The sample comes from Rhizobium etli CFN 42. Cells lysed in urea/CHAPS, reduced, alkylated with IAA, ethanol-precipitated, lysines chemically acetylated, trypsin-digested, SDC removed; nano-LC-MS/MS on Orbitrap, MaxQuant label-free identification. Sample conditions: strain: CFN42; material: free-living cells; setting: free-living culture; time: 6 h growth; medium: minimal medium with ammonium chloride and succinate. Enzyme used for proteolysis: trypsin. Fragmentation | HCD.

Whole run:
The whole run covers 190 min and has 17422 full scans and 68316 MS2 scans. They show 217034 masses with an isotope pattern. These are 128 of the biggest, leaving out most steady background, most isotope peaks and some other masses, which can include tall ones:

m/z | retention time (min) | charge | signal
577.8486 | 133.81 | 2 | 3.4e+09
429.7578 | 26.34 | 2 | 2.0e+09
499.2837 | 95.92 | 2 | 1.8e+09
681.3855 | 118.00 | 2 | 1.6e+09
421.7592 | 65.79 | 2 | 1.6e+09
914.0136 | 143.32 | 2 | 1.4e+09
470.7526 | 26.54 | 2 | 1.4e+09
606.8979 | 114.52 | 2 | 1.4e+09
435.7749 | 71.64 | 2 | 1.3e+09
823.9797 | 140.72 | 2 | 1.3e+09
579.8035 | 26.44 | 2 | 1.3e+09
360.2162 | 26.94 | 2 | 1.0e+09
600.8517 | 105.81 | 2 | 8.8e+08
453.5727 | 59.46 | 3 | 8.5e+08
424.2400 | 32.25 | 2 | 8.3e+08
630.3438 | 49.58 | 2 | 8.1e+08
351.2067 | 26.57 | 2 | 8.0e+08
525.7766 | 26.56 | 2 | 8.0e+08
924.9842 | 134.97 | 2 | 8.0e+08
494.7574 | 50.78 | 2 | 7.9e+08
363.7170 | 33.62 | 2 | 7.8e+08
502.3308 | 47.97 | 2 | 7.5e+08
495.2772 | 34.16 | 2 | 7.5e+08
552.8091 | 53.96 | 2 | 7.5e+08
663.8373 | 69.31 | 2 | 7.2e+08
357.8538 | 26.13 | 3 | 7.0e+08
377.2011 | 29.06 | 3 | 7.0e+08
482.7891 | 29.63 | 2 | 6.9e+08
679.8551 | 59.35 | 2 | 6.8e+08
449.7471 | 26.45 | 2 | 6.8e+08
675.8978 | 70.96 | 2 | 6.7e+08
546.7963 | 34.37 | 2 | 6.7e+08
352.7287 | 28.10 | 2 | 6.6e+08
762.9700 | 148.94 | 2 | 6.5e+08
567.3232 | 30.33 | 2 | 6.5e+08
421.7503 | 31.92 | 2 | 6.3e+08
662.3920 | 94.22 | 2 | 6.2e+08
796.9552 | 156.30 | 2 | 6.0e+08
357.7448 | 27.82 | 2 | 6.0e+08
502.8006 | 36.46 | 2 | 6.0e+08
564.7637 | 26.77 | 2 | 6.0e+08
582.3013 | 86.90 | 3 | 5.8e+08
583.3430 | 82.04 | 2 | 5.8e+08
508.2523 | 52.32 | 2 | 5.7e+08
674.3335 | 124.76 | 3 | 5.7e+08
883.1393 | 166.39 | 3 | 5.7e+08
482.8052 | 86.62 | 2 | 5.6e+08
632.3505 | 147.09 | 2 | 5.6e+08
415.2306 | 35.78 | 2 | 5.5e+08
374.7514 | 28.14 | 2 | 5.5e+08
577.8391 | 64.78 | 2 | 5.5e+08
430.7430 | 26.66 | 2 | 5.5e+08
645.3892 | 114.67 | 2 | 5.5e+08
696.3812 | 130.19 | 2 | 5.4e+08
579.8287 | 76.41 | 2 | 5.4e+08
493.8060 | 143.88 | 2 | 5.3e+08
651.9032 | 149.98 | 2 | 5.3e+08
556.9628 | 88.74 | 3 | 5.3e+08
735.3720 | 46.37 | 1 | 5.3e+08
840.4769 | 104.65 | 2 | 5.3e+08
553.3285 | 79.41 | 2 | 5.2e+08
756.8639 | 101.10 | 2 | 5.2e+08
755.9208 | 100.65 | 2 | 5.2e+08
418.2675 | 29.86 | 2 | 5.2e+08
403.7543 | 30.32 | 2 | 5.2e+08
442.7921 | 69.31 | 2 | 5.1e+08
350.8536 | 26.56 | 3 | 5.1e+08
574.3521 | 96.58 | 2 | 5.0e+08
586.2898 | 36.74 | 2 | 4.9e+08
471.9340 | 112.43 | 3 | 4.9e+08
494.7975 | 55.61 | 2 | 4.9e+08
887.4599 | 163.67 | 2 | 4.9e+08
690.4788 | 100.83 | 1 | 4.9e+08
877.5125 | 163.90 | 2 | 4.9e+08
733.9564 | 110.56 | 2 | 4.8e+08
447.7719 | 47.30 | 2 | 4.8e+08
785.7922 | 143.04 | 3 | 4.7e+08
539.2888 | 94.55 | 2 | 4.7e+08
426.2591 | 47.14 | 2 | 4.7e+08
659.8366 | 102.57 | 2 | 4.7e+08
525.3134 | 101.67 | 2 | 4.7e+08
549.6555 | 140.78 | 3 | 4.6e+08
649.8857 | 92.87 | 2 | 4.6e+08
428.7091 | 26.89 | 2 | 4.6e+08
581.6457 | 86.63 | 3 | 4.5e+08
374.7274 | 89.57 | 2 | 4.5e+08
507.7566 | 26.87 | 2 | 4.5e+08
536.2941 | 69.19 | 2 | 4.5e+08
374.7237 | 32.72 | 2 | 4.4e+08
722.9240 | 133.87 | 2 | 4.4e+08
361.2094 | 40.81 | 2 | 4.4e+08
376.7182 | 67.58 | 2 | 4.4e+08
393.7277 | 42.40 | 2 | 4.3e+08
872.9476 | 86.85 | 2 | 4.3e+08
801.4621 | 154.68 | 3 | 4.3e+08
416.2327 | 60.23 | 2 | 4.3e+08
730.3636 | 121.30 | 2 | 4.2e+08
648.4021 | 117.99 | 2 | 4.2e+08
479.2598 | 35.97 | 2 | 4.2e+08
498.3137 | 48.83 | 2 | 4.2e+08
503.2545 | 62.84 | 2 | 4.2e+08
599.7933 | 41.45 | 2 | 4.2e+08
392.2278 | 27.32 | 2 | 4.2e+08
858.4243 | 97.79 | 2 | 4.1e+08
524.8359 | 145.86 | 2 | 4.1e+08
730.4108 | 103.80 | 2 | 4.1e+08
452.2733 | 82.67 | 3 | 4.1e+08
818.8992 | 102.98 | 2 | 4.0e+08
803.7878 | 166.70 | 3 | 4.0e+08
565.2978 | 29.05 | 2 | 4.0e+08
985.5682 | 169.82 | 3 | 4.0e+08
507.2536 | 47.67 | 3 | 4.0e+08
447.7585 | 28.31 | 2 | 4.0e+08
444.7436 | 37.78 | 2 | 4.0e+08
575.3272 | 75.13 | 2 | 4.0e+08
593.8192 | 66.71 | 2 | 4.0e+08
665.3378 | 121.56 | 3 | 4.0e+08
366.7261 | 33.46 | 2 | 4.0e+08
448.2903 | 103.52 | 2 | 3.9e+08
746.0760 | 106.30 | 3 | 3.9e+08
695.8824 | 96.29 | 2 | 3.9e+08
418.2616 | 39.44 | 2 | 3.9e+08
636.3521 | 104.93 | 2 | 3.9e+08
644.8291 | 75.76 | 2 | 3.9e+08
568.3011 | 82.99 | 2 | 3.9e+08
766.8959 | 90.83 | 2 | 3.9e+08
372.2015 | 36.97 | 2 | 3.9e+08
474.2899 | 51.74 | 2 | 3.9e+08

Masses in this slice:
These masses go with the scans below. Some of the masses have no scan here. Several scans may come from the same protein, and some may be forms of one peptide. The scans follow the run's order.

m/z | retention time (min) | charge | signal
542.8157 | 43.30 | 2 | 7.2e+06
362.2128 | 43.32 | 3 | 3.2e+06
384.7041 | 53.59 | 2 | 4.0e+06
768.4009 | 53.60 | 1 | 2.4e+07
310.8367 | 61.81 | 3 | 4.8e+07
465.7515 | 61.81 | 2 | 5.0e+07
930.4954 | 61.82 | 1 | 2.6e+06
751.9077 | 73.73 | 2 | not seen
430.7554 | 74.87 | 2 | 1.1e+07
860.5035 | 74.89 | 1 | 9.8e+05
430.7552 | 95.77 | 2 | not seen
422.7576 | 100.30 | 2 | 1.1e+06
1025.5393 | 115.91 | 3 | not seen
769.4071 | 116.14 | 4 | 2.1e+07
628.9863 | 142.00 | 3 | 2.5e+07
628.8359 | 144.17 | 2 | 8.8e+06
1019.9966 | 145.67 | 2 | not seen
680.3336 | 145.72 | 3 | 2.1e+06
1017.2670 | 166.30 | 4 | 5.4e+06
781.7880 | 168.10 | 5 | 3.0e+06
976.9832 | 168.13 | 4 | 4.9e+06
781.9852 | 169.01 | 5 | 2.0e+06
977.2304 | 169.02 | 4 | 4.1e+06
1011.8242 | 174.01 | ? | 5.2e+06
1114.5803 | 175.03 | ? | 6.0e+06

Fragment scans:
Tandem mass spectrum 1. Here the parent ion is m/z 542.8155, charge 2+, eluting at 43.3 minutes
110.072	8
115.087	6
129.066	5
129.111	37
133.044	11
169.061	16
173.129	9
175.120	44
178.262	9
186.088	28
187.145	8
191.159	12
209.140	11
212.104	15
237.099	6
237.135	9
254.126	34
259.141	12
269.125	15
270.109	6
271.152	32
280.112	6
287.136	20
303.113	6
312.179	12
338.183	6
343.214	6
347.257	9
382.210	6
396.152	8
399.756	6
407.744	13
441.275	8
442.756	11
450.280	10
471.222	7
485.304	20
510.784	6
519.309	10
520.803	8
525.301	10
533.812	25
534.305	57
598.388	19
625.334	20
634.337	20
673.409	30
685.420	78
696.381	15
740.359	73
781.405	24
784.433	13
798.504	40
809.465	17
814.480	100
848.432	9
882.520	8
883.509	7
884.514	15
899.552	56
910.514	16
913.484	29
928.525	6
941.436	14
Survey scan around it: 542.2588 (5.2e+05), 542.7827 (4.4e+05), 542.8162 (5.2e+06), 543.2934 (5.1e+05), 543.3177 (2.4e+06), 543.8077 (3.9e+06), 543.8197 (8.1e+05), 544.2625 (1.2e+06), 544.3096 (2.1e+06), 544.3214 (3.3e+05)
Fragment annotation: 175.120 y1+, 814.480 y8+, 407.744 y8++, 271.152 b2+, 696.381 b7+, 809.465 b8+, 910.514 b9+, 259.141 y2-NH3+, 254.126 b2-NH3+, 882.520 a9+, 533.812 precursor-H2O++, 534.305 precursor-NH3++
Shortlist:
1. NRPSGLALTR - confident

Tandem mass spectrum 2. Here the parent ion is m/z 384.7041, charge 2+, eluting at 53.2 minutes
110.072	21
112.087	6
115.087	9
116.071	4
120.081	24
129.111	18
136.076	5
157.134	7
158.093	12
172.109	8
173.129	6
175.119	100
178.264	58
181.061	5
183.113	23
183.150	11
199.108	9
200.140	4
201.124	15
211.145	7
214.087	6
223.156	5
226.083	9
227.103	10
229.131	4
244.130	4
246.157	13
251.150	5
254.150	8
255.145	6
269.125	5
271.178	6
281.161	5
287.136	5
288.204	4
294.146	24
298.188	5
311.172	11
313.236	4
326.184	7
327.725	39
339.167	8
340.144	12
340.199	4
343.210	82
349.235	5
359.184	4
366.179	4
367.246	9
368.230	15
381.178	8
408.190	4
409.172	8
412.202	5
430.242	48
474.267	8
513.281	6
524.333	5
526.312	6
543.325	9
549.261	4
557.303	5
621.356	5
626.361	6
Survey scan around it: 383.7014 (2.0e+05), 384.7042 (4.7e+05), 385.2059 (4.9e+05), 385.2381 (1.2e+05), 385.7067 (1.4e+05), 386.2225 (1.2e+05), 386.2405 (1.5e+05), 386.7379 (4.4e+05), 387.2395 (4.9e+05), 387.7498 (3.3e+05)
Fragment annotation: 175.119 y1+, 246.157 y2+, 343.210 y3+, 430.242 y4+, 543.325 y5+, 226.083 b2+, 339.167 b3+, 158.093 y1-NH3+, 229.131 y2-NH3+, 326.184 y3-NH3+, 408.190 b4-H2O+, 409.172 b4-NH3+, 311.172 a3+, 112.087 immonium R-NH3
Shortlist:
1. (-17.03)-QNLSPAR - confident

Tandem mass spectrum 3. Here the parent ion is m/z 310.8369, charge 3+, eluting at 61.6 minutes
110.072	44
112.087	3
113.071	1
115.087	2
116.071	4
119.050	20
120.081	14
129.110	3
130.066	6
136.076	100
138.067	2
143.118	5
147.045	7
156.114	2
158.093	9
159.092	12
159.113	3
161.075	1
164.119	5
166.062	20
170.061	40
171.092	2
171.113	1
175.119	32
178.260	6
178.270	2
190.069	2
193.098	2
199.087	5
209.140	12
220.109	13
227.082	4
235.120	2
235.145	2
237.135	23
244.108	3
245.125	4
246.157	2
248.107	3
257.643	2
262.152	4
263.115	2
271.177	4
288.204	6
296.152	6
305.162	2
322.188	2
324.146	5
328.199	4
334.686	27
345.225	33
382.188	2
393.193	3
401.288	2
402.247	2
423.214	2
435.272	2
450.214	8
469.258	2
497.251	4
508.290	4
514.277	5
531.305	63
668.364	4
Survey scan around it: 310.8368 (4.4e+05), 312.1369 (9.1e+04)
Fragment annotation: 175.119 y1+, 288.204 y2+, 345.225 y3+, 531.305 y4+, 668.364 y5+, 334.686 y5++, 158.093 y1-NH3+, 271.177 y2-NH3+, 328.199 y3-NH3+, 514.277 y4-NH3+, 257.643 y4-NH3++, 382.188 b3-H2O+, 235.145 a2+, 305.162 precursor-NH3+++, 143.118 internal-GI-CO, 171.113 internal-GI, 209.140 internal-VH-CO, 237.135 internal-VH, 244.108 internal-WG, 296.152 internal-HW-CO, 324.146 internal-HW, 423.214 internal-VHW, 110.072 immonium H, 112.087 immonium R-NH3, 136.076 immonium Y, 159.092 immonium W
Shortlist:
1. YVHWGIR - confident

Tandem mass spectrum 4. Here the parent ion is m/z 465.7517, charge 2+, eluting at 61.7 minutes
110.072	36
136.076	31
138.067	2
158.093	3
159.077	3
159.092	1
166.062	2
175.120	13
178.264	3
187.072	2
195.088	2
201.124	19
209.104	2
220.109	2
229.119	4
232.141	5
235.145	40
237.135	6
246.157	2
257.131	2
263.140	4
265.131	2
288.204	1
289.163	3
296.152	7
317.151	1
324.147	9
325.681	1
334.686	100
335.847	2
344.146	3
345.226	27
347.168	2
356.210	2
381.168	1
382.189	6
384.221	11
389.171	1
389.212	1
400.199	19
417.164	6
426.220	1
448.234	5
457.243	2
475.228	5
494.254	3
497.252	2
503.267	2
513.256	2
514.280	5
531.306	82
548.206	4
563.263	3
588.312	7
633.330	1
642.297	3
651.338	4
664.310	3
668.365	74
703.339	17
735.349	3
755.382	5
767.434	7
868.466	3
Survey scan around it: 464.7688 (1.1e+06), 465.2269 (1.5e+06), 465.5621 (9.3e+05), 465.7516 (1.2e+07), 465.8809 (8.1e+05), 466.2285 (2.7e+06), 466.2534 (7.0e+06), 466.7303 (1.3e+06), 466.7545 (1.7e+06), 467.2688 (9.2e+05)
Same neutral mass as scan 3, in a different charge state and at about the same time. Shared peaks include scan 3's y1+, y2+, y3+, y4+, y5+ and y5++.
Fragment annotation: 175.120 y1+, 288.204 y2+, 345.226 y3+, 531.306 y4+, 668.365 y5+, 334.686 y5++, 767.434 y6+, 384.221 y6++, 263.140 b2+, 400.199 b3+, 158.093 y1-NH3+, 514.280 y4-NH3+, 651.338 y5-NH3+, 382.189 b3-H2O+, 235.145 a2+, 457.243 precursor-NH3++, 237.135 internal-VH, 296.152 internal-HW-CO, 324.147 internal-HW, 381.168 internal-HWG, 494.254 internal-HWGI, 110.072 immonium H, 136.076 immonium Y, 159.092 immonium W
Shortlist:
1. YVHWGIR - confident

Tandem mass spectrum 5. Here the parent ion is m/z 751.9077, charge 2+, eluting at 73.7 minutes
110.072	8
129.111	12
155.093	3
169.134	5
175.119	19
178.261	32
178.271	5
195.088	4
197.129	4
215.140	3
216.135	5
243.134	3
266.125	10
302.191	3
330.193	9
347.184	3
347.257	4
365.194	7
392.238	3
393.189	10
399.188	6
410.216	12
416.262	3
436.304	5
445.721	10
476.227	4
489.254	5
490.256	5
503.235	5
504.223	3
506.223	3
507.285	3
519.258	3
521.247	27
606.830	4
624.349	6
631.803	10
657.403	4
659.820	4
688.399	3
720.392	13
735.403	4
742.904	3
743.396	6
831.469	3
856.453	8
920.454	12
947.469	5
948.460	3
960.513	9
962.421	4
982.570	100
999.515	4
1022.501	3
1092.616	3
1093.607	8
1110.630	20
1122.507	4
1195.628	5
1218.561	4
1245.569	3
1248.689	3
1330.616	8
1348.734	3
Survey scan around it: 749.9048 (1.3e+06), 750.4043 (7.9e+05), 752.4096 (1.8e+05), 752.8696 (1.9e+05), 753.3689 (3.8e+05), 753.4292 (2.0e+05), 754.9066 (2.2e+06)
Fragment annotation: 175.119 y1+, 416.262 y4+, 657.403 y6+, 982.570 y9+, 1110.630 y10+, 624.349 y11++, 1348.734 y12+, 393.189 b4+, 521.247 b5+, 1092.616 y10-H2O+, 1093.607 y10-NH3+, 503.235 b5-H2O+, 504.223 b5-NH3+, 365.194 a4+, 742.904 precursor-H2O++, 743.396 precursor-NH3++, 169.134 internal-PV-CO, 197.129 internal-PV, 266.125 internal-HQ, 110.072 immonium H
Shortlist:
1. GPTHQPVEQLAGLR - likely
2. GPTHQPVEQIAGLR - unlikely

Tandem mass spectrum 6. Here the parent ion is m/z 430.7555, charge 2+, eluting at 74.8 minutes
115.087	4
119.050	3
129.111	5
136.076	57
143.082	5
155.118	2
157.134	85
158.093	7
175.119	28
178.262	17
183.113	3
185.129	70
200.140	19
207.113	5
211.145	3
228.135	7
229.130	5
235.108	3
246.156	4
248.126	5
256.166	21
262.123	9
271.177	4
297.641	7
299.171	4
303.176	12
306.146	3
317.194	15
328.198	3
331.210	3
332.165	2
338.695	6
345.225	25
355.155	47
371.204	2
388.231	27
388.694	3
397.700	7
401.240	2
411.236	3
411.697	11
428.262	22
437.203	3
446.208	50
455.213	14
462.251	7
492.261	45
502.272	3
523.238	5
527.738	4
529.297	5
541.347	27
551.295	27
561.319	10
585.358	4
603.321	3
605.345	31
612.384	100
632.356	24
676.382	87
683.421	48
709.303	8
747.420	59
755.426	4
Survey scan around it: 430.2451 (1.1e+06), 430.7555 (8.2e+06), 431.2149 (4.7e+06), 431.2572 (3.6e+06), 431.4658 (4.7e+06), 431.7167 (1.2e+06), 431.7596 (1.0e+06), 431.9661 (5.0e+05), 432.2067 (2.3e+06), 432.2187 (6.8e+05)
Fragment annotation: 175.119 y1+, 345.225 y3+, 492.261 y4+, 605.345 y5+, 303.176 y5++, 676.382 y6+, 338.695 y6++, 747.420 y7+, 185.129 b2+, 256.166 b3+, 158.093 y1-NH3+, 271.177 y2-NH3+, 328.198 y3-NH3+, 428.262 y4-CH4SO+, 541.347 y5-CH4SO+, 612.384 y6-CH4SO+, 683.421 y7-CH4SO+, 157.134 a2+, 115.087 internal-AA-CO, 143.082 internal-AA, 332.165 internal-ALM(+15.99)
Shortlist:
1. LAALM(+15.99)GIR - confident
Likely co-fragmented peptide: RGDGHADLSYVYAAAR (4+), giving 246.156 y2+, 317.194 y3+, 388.231 y4+, 523.238 b5+, 551.295 y5+, 709.303 b7+

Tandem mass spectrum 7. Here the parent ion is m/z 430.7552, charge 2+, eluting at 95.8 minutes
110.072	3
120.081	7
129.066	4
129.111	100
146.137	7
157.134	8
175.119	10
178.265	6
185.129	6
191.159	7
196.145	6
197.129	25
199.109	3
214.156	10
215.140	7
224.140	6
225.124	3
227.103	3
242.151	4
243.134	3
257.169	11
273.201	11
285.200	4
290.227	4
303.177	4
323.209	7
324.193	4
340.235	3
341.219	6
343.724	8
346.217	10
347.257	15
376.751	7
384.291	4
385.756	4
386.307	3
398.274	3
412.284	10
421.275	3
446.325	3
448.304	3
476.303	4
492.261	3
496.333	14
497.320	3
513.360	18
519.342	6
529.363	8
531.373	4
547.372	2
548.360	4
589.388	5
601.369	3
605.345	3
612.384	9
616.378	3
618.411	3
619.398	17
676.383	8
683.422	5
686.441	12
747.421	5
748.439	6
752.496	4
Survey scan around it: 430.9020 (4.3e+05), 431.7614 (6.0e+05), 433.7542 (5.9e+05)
The same precursor as scan 6, but 21 min later. Recurring here: that scan's b2+, y1+, y4+, y5+, y5++, y6+ and y7+.
Fragment annotation: 175.119 y1+, 492.261 y4+, 605.345 y5+, 303.177 y5++, 676.383 y6+, 747.421 y7+, 185.129 b2+, 612.384 y6-CH4SO+, 683.422 y7-CH4SO+, 157.134 a2+
Shortlist:
1. LAALM(+15.99)GIR - probable

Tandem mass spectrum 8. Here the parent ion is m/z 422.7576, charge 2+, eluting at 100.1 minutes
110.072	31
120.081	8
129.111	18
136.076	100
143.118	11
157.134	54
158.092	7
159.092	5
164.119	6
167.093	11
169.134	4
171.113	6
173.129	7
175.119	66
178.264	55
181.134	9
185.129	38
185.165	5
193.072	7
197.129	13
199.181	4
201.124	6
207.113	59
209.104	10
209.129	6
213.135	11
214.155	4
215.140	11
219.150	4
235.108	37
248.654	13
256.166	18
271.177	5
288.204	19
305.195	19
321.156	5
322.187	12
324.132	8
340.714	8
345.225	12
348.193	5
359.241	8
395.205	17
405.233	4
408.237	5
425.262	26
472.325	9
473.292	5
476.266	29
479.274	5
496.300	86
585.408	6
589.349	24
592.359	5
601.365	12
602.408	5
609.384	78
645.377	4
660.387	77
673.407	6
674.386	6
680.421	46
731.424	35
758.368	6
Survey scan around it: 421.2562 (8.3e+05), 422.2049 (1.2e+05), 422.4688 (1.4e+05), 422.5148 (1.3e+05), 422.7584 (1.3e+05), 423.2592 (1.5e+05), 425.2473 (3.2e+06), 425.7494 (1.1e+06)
Compared with scan 7, this peptide measures about 16.00 Da lighter. The peaks in common include that scan's b2+ and y1+. Shifted by that mass: that scan's y4+ to 476.266, y5+ to 589.349, y6+ to 660.387, y7+ to 731.424.
Fragment annotation: 175.119 y1+, 288.204 y2+, 345.225 y3+, 476.266 y4+, 589.349 y5+, 660.387 y6+, 731.424 y7+, 185.129 b2+, 256.166 b3+, 158.092 y1-NH3+, 271.177 y2-NH3+, 322.187 y6-NH3++, 157.134 a2+
Shortlist:
1. LAALMGIR - confident

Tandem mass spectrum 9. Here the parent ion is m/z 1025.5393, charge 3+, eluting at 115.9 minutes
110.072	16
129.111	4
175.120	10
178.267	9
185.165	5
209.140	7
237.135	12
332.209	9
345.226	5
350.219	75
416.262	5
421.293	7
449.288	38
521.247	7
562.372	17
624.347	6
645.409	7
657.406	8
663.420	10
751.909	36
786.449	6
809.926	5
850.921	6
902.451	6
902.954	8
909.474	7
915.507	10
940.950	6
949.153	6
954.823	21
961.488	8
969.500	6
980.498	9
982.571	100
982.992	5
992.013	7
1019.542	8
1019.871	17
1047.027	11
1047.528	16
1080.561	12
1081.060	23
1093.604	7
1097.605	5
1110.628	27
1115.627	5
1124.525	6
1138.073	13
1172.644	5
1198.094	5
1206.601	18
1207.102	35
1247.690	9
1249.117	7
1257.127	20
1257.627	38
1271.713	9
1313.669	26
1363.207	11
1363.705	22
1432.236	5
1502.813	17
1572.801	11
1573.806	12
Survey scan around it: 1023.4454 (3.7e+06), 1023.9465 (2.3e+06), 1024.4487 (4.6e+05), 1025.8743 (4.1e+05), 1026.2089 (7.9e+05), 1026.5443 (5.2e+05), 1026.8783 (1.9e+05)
Fragment annotation: 175.120 y1+, 345.226 y3+, 416.262 y4+, 657.406 y6+, 786.449 y7+, 982.571 y9+, 1110.628 y10+, 1247.690 y11+, 624.347 y11++, 1502.813 y14+, 751.909 y14++, 902.451 y17++, 980.498 y19++, 1080.561 y21++, 1138.073 y22++, 1206.601 y23++, 1257.127 y24++, 1313.669 y25++, 1363.207 y26++, 954.823 y27+++, 350.219 b3+, 449.288 b4+, 562.372 b5+, 663.420 b6+, 915.507 b8+, 1115.627 b10+, 1172.644 b11+, 1271.713 b12+, 1572.801 b15+, 982.992 b19++, 1047.027 b20++, 1093.604 y10-NH3+, 1198.094 y23-NH3++, 645.409 b6-H2O+, 1097.605 b10-H2O+, 185.165 a2+, 421.293 a4+, 1019.542 precursor-H2O+++, 1019.871 precursor-NH3+++, 209.140 internal-HV-CO, 237.135 internal-HV, 110.072 immonium H, 902.954 y17++ isotope, 1047.528 b20++ isotope, 1081.060 y21++ isotope, 1207.102 y23++ isotope, 1257.627 y24++ isotope, 1363.705 y26++ isotope, 1573.806 b15+ isotope
Shortlist:
1. VIHVLTHDSIGVGEDGPTHQPVEQLAGLR - probable
2. VIHVLTHDSIGVGEDGPTHQPVEQIAGLR - unlikely

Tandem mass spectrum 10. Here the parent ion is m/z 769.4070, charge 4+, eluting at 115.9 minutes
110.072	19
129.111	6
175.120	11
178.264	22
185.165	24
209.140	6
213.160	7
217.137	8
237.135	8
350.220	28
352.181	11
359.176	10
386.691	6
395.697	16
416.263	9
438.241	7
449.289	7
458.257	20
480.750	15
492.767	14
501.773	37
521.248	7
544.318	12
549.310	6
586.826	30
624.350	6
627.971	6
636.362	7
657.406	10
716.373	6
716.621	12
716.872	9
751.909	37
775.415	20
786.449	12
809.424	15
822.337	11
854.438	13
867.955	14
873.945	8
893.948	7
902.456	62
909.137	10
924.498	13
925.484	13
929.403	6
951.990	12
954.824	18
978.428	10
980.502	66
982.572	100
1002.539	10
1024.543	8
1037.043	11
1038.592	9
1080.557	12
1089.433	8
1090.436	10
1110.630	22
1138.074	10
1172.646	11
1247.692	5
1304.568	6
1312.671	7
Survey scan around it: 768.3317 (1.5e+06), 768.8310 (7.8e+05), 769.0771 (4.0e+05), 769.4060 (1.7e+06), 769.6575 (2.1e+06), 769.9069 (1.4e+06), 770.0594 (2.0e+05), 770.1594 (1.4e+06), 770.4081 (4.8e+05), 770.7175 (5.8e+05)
The same neutral mass as scan 9, in a different charge state and at about the same time. Recurring here: scan 9's y11+, y11++, y14++, y17++, y19++, y21++, y22++ and y27+++.
Fragment annotation: 175.120 y1+, 416.263 y4+, 657.406 y6+, 786.449 y7+, 982.572 y9+, 1110.630 y10+, 1247.692 y11+, 624.350 y11++, 751.909 y14++, 809.424 y15++, 873.945 y16++, 902.456 y17++, 951.990 y18++, 980.502 y19++, 1037.043 y20++, 1080.557 y21++, 1138.074 y22++, 909.137 y26+++, 954.824 y27+++, 716.373 y27++++, 213.160 b2+, 350.220 b3+, 449.289 b4+, 458.257 b8++, 1002.539 b9+, 501.773 b9++, 1172.646 b11+, 586.826 b11++, 636.362 b12++, 893.948 y17-NH3++, 492.767 b9-H2O++, 549.310 b10-H2O++, 185.165 a2+, 209.140 internal-HV-CO, 237.135 internal-HV, 110.072 immonium H, 716.621 y27++++ isotope, 716.872 y27++++ 2nd isotope
Shortlist:
1. VIHVLTHDSIGVGEDGPTHQPVEQLAGLR - probable
2. VIHVLTHDSIGVGEDGPTHQPVEQIAGLR - unlikely

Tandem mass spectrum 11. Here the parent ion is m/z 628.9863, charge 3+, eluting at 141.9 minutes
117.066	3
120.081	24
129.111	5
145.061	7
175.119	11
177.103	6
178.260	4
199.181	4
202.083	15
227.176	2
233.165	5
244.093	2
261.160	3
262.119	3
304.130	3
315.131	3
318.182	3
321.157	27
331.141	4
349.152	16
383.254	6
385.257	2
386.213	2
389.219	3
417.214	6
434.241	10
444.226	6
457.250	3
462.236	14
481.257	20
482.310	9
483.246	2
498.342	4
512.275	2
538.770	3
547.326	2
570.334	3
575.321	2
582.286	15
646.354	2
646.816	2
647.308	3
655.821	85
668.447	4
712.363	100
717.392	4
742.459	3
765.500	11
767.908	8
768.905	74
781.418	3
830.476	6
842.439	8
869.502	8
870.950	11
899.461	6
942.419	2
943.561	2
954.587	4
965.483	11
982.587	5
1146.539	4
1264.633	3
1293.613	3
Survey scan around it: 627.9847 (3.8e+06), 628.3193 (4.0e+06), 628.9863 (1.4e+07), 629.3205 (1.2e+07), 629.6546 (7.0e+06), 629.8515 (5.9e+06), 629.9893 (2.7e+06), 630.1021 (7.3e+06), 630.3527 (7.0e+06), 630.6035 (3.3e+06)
Fragment annotation: 175.119 y1+, 385.257 y3+, 482.310 y4+, 481.257 y7++, 538.770 y8++, 582.286 y9++, 655.821 y10++, 712.363 y11++, 768.905 y12++, 842.439 y13++, 870.950 y14++, 899.461 y15++, 145.061 b2+, 202.083 b3+, 349.152 b4+, 462.236 b5+, 575.321 b6+, 781.418 y6-NH3+, 1146.539 y9-NH3+, 1293.613 y10-NH3+, 646.816 y10-H2O++, 647.308 y10-NH3++, 331.141 b4-H2O+, 444.226 b5-H2O+, 117.066 a2+, 321.157 a4+, 434.241 a5+, 547.326 a6+, 199.181 internal-LI-CO, 227.176 internal-LI, 233.165 internal-FL-CO, 261.160 internal-FL, 262.119 internal-GGF, 318.182 internal-GFL, 120.081 immonium F
Shortlist:
1. SGGFLIFSDYC(+57.02)RPPIR - confident

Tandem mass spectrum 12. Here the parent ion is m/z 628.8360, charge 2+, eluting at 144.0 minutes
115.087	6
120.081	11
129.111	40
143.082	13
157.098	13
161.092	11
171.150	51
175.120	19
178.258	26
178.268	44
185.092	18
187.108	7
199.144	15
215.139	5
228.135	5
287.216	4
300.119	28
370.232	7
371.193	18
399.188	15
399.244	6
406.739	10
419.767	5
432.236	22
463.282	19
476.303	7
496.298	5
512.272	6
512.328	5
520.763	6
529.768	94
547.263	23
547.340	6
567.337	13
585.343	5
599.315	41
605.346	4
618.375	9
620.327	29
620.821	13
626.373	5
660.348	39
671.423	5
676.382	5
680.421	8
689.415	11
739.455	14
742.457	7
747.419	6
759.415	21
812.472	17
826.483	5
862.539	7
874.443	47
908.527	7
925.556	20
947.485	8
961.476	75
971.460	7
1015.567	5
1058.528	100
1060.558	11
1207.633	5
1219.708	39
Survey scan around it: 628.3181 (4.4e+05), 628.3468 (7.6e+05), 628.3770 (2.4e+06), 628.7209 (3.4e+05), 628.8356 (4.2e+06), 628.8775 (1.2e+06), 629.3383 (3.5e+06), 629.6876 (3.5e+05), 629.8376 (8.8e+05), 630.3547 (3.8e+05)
Fragment annotation: 175.120 y1+, 432.236 y3+, 547.263 y4+, 660.348 y5+, 759.415 y6+, 874.443 y7+, 961.476 y8+, 1058.528 y9+, 529.768 y9++, 199.144 b2+, 520.763 y9-H2O++, 171.150 a2+, 620.327 precursor-NH3++, 157.098 internal-PS-CO, 185.092 internal-PS, 300.119 internal-PSD, 399.188 internal-VPSD, 512.272 internal-PSDVL
Shortlist:
1. VVPSDVLDAWR - confident

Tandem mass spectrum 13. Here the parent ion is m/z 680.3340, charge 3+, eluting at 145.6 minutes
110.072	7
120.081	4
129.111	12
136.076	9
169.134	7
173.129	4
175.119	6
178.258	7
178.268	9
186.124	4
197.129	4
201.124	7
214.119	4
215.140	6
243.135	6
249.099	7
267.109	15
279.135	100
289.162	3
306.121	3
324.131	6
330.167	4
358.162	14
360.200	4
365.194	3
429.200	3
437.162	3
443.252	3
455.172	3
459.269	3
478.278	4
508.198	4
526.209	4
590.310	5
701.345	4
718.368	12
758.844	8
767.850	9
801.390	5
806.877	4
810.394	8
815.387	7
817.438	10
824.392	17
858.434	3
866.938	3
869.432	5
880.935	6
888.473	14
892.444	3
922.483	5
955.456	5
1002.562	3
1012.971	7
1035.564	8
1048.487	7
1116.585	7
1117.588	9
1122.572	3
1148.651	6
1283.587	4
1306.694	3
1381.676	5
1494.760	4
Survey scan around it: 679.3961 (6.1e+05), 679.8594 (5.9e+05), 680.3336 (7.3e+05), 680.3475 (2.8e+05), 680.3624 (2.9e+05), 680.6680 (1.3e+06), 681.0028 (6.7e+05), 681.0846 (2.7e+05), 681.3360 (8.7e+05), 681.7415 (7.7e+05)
Fragment annotation: 279.135 y2+, 858.434 y17++, 267.109 b2+, 324.131 b3+, 455.172 b4+, 526.209 b5+, 1283.587 b13+, 767.850 b16++, 824.392 b17++, 880.935 b18++, 249.099 b2-H2O+, 306.121 b3-H2O+, 437.162 b4-H2O+, 508.198 b5-H2O+, 758.844 b16-H2O++, 815.387 b17-H2O++, 365.194 internal-LHGG, 110.072 immonium H, 136.076 immonium Y
Shortlist:
1. EHGMASAMNGIALHGGLIPY - probable

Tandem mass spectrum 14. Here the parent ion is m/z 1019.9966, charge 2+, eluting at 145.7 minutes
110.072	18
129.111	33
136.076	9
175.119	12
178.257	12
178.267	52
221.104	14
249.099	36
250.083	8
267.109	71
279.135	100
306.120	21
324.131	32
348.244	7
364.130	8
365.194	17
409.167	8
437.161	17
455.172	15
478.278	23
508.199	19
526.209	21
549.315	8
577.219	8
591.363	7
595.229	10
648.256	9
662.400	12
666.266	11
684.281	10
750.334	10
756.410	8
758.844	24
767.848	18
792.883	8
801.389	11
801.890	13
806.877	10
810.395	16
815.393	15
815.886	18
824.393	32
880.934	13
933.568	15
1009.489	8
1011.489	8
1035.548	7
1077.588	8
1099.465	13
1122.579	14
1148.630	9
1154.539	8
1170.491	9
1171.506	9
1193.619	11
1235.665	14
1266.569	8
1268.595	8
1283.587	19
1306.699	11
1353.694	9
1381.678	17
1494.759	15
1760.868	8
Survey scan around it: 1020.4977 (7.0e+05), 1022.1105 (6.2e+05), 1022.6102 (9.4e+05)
The same neutral mass as scan 13, in a different charge state and at about the same time. Shared peaks include that scan's b3+, b4+, b5+, b13+, b16++, b17++, b18++ and y2+.
Fragment annotation: 279.135 y2+, 756.410 y7+, 267.109 b2+, 324.131 b3+, 455.172 b4+, 526.209 b5+, 684.281 b7+, 1099.465 b11+, 1283.587 b13+, 767.848 b16++, 824.393 b17++, 1760.868 b18+, 880.934 b18++, 249.099 b2-H2O+, 306.120 b3-H2O+, 437.161 b4-H2O+, 508.199 b5-H2O+, 595.229 b6-H2O+, 666.266 b7-H2O+, 1266.569 b13-NH3+, 758.844 b16-H2O++, 815.393 b17-H2O++, 815.886 b17-NH3++, 1011.489 precursor-NH3++, 365.194 internal-LHGG, 110.072 immonium H, 136.076 immonium Y
Shortlist:
1. EHGMASAMNGIALHGGLIPY - confident

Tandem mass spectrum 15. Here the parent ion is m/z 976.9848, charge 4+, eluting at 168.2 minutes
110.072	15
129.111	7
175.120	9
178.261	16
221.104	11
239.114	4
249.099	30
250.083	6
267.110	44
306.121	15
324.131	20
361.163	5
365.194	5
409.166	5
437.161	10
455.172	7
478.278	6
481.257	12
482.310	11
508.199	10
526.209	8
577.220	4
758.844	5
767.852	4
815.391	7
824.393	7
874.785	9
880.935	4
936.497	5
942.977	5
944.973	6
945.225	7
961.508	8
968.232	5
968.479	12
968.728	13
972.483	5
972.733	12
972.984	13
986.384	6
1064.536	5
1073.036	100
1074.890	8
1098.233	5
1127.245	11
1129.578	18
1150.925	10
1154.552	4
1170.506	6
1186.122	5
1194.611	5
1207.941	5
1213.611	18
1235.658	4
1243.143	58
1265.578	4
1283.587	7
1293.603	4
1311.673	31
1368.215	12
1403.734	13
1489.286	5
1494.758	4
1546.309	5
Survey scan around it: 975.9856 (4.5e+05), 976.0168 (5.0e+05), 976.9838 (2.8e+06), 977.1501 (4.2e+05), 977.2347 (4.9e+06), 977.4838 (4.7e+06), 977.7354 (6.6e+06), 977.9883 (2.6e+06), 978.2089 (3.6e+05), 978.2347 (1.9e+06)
Against scan 13, this peptide measures about 1865.93 Da heavier. Shared peaks include that scan's b2+, b3+, b4+, b5+, b13+, b16++, b17++ and b18++.
Fragment annotation: 175.120 y1+, 482.310 y4+, 961.508 y7+, 481.257 y7++, 942.977 y16++, 1073.036 y18++, 1129.578 y19++, 1186.122 y20++, 1243.143 y22++, 1311.673 y23++, 874.785 y23+++, 1368.215 y24++, 1403.734 y25++, 1098.233 y30+++, 1127.245 y31+++, 1150.925 y32+++, 1194.611 y33+++, 1213.611 y34+++, 267.110 b2+, 324.131 b3+, 455.172 b4+, 526.209 b5+, 986.384 b10+, 1170.506 b12+, 1283.587 b13+, 767.852 b16++, 824.393 b17++, 880.935 b18++, 1293.603 y10-NH3+, 249.099 b2-H2O+, 306.121 b3-H2O+, 437.161 b4-H2O+, 508.199 b5-H2O+, 1265.578 b13-H2O+, 758.844 b16-H2O++, 815.391 b17-H2O++, 239.114 a2+, 972.483 precursor-H2O++++, 972.733 precursor-NH3++++, 365.194 internal-LHGG, 110.072 immonium H, 972.984 precursor-NH3++++ isotope
Shortlist:
1. EHGMASAMNGIALHGGLIPYSGGFLIFSDYC(+57.02)RPPIR - probable

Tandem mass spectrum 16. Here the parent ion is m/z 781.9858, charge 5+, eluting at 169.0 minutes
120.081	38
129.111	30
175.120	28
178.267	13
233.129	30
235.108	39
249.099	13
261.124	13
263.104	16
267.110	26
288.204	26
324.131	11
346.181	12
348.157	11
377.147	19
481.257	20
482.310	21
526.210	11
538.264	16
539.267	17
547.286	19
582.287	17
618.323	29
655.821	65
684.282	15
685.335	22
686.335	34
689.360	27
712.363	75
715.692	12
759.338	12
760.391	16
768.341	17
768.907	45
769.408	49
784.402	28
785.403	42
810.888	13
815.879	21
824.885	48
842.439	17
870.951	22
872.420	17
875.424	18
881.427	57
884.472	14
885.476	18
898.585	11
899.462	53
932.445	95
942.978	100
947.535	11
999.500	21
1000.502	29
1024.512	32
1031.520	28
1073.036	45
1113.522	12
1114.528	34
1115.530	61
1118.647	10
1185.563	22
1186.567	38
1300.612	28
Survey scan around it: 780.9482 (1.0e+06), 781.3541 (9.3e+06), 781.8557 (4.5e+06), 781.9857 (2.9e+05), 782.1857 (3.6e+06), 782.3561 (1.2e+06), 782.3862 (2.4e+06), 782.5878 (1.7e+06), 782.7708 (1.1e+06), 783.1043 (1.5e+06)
Relative to scan 15, the neutral mass is about 0.98 Da heavier. Shared peaks include scan 15's b2+, b3+, b5+, y1+, y4+, y7++, y16++ and y18++. Moved by the same mass, divided by the ion's charge: that scan's b16++ to 768.341, b17++ to 824.885, b18++ to 881.427.
Fragment annotation: 175.120 y1+, 288.204 y2+, 482.310 y4+, 481.257 y7++, 582.287 y9++, 655.821 y10++, 712.363 y11++, 768.907 y12++, 842.439 y13++, 870.951 y14++, 899.462 y15++, 942.978 y16++, 1024.512 y17++, 1073.036 y18++, 715.692 y18+++, 267.110 b2+, 324.131 b3+, 526.210 b5+, 684.282 b7+, 768.341 b16++, 824.885 b17++, 881.427 b18++, 1185.563 b24++, 760.391 y12-NH3++, 249.099 b2-H2O+, 759.338 b16-H2O++, 815.879 b17-H2O++, 872.420 b18-H2O++, 233.129 internal-PY-CO, 235.108 internal-FS, 261.124 internal-PY, 348.157 internal-PYS, 120.081 immonium F, 769.408 y12++ isotope
Shortlist:
1. EHGMASAMN(+0.98)GIALHGGLIPYSGGFLIFSDYC(+57.02)RPPIR - probable

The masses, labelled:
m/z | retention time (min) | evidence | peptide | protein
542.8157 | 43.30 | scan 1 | NRPSGLALTR | tkt
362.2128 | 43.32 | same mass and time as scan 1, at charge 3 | NRPSGLALTR | tkt
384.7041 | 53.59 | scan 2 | (-17.03)-QNLSPAR | tkt
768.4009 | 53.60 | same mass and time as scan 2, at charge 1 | (-17.03)-QNLSPAR | tkt
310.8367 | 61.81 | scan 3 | YVHWGIR | tkt
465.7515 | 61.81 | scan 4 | YVHWGIR | tkt
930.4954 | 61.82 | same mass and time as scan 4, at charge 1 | YVHWGIR | tkt
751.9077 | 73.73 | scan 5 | GPTHQPVEQLAGLR (I or L uncertain) | tkt
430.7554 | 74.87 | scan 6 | LAALM(+15.99)GIR | tkt
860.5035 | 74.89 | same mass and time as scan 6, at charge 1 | LAALM(+15.99)GIR | tkt
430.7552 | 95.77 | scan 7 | LAALM(+15.99)GIR | tkt
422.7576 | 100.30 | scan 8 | LAALMGIR | tkt
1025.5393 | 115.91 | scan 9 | VIHVLTHDSIGVGEDGPTHQPVEQLAGLR | tkt
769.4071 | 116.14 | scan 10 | VIHVLTHDSIGVGEDGPTHQPVEQLAGLR | tkt
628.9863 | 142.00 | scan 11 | SGGFLIFSDYC(+57.02)RPPIR | tkt
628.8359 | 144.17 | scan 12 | VVPSDVLDAWR | tkt
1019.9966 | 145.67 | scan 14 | EHGMASAMNGIALHGGLIPY | tkt
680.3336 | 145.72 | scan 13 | EHGMASAMNGIALHGGLIPY | tkt
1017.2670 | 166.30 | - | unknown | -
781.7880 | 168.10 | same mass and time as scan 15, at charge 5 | EHGMASAMNGIALHGGLIPYSGGFLIFSDYC(+57.02)RPPIR | tkt
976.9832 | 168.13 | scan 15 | EHGMASAMNGIALHGGLIPYSGGFLIFSDYC(+57.02)RPPIR | tkt
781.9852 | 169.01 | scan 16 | EHGMASAMN(+0.98)GIALHGGLIPYSGGFLIFSDYC(+57.02)RPPIR | tkt
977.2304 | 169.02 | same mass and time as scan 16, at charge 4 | EHGMASAMN(+0.98)GIALHGGLIPYSGGFLIFSDYC(+57.02)RPPIR | tkt
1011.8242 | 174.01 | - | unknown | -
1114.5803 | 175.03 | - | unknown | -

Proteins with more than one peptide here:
- Scans 1, 2, 3, 4, 5, 6, 7, 8, 9, 10, 11, 12, 13, 14, 15 and 16: 10 peptides of Transketolase (tkt, Q2K4I5). These scans cover residues 275-285, 391-470 and 498-514 of its 648 residues.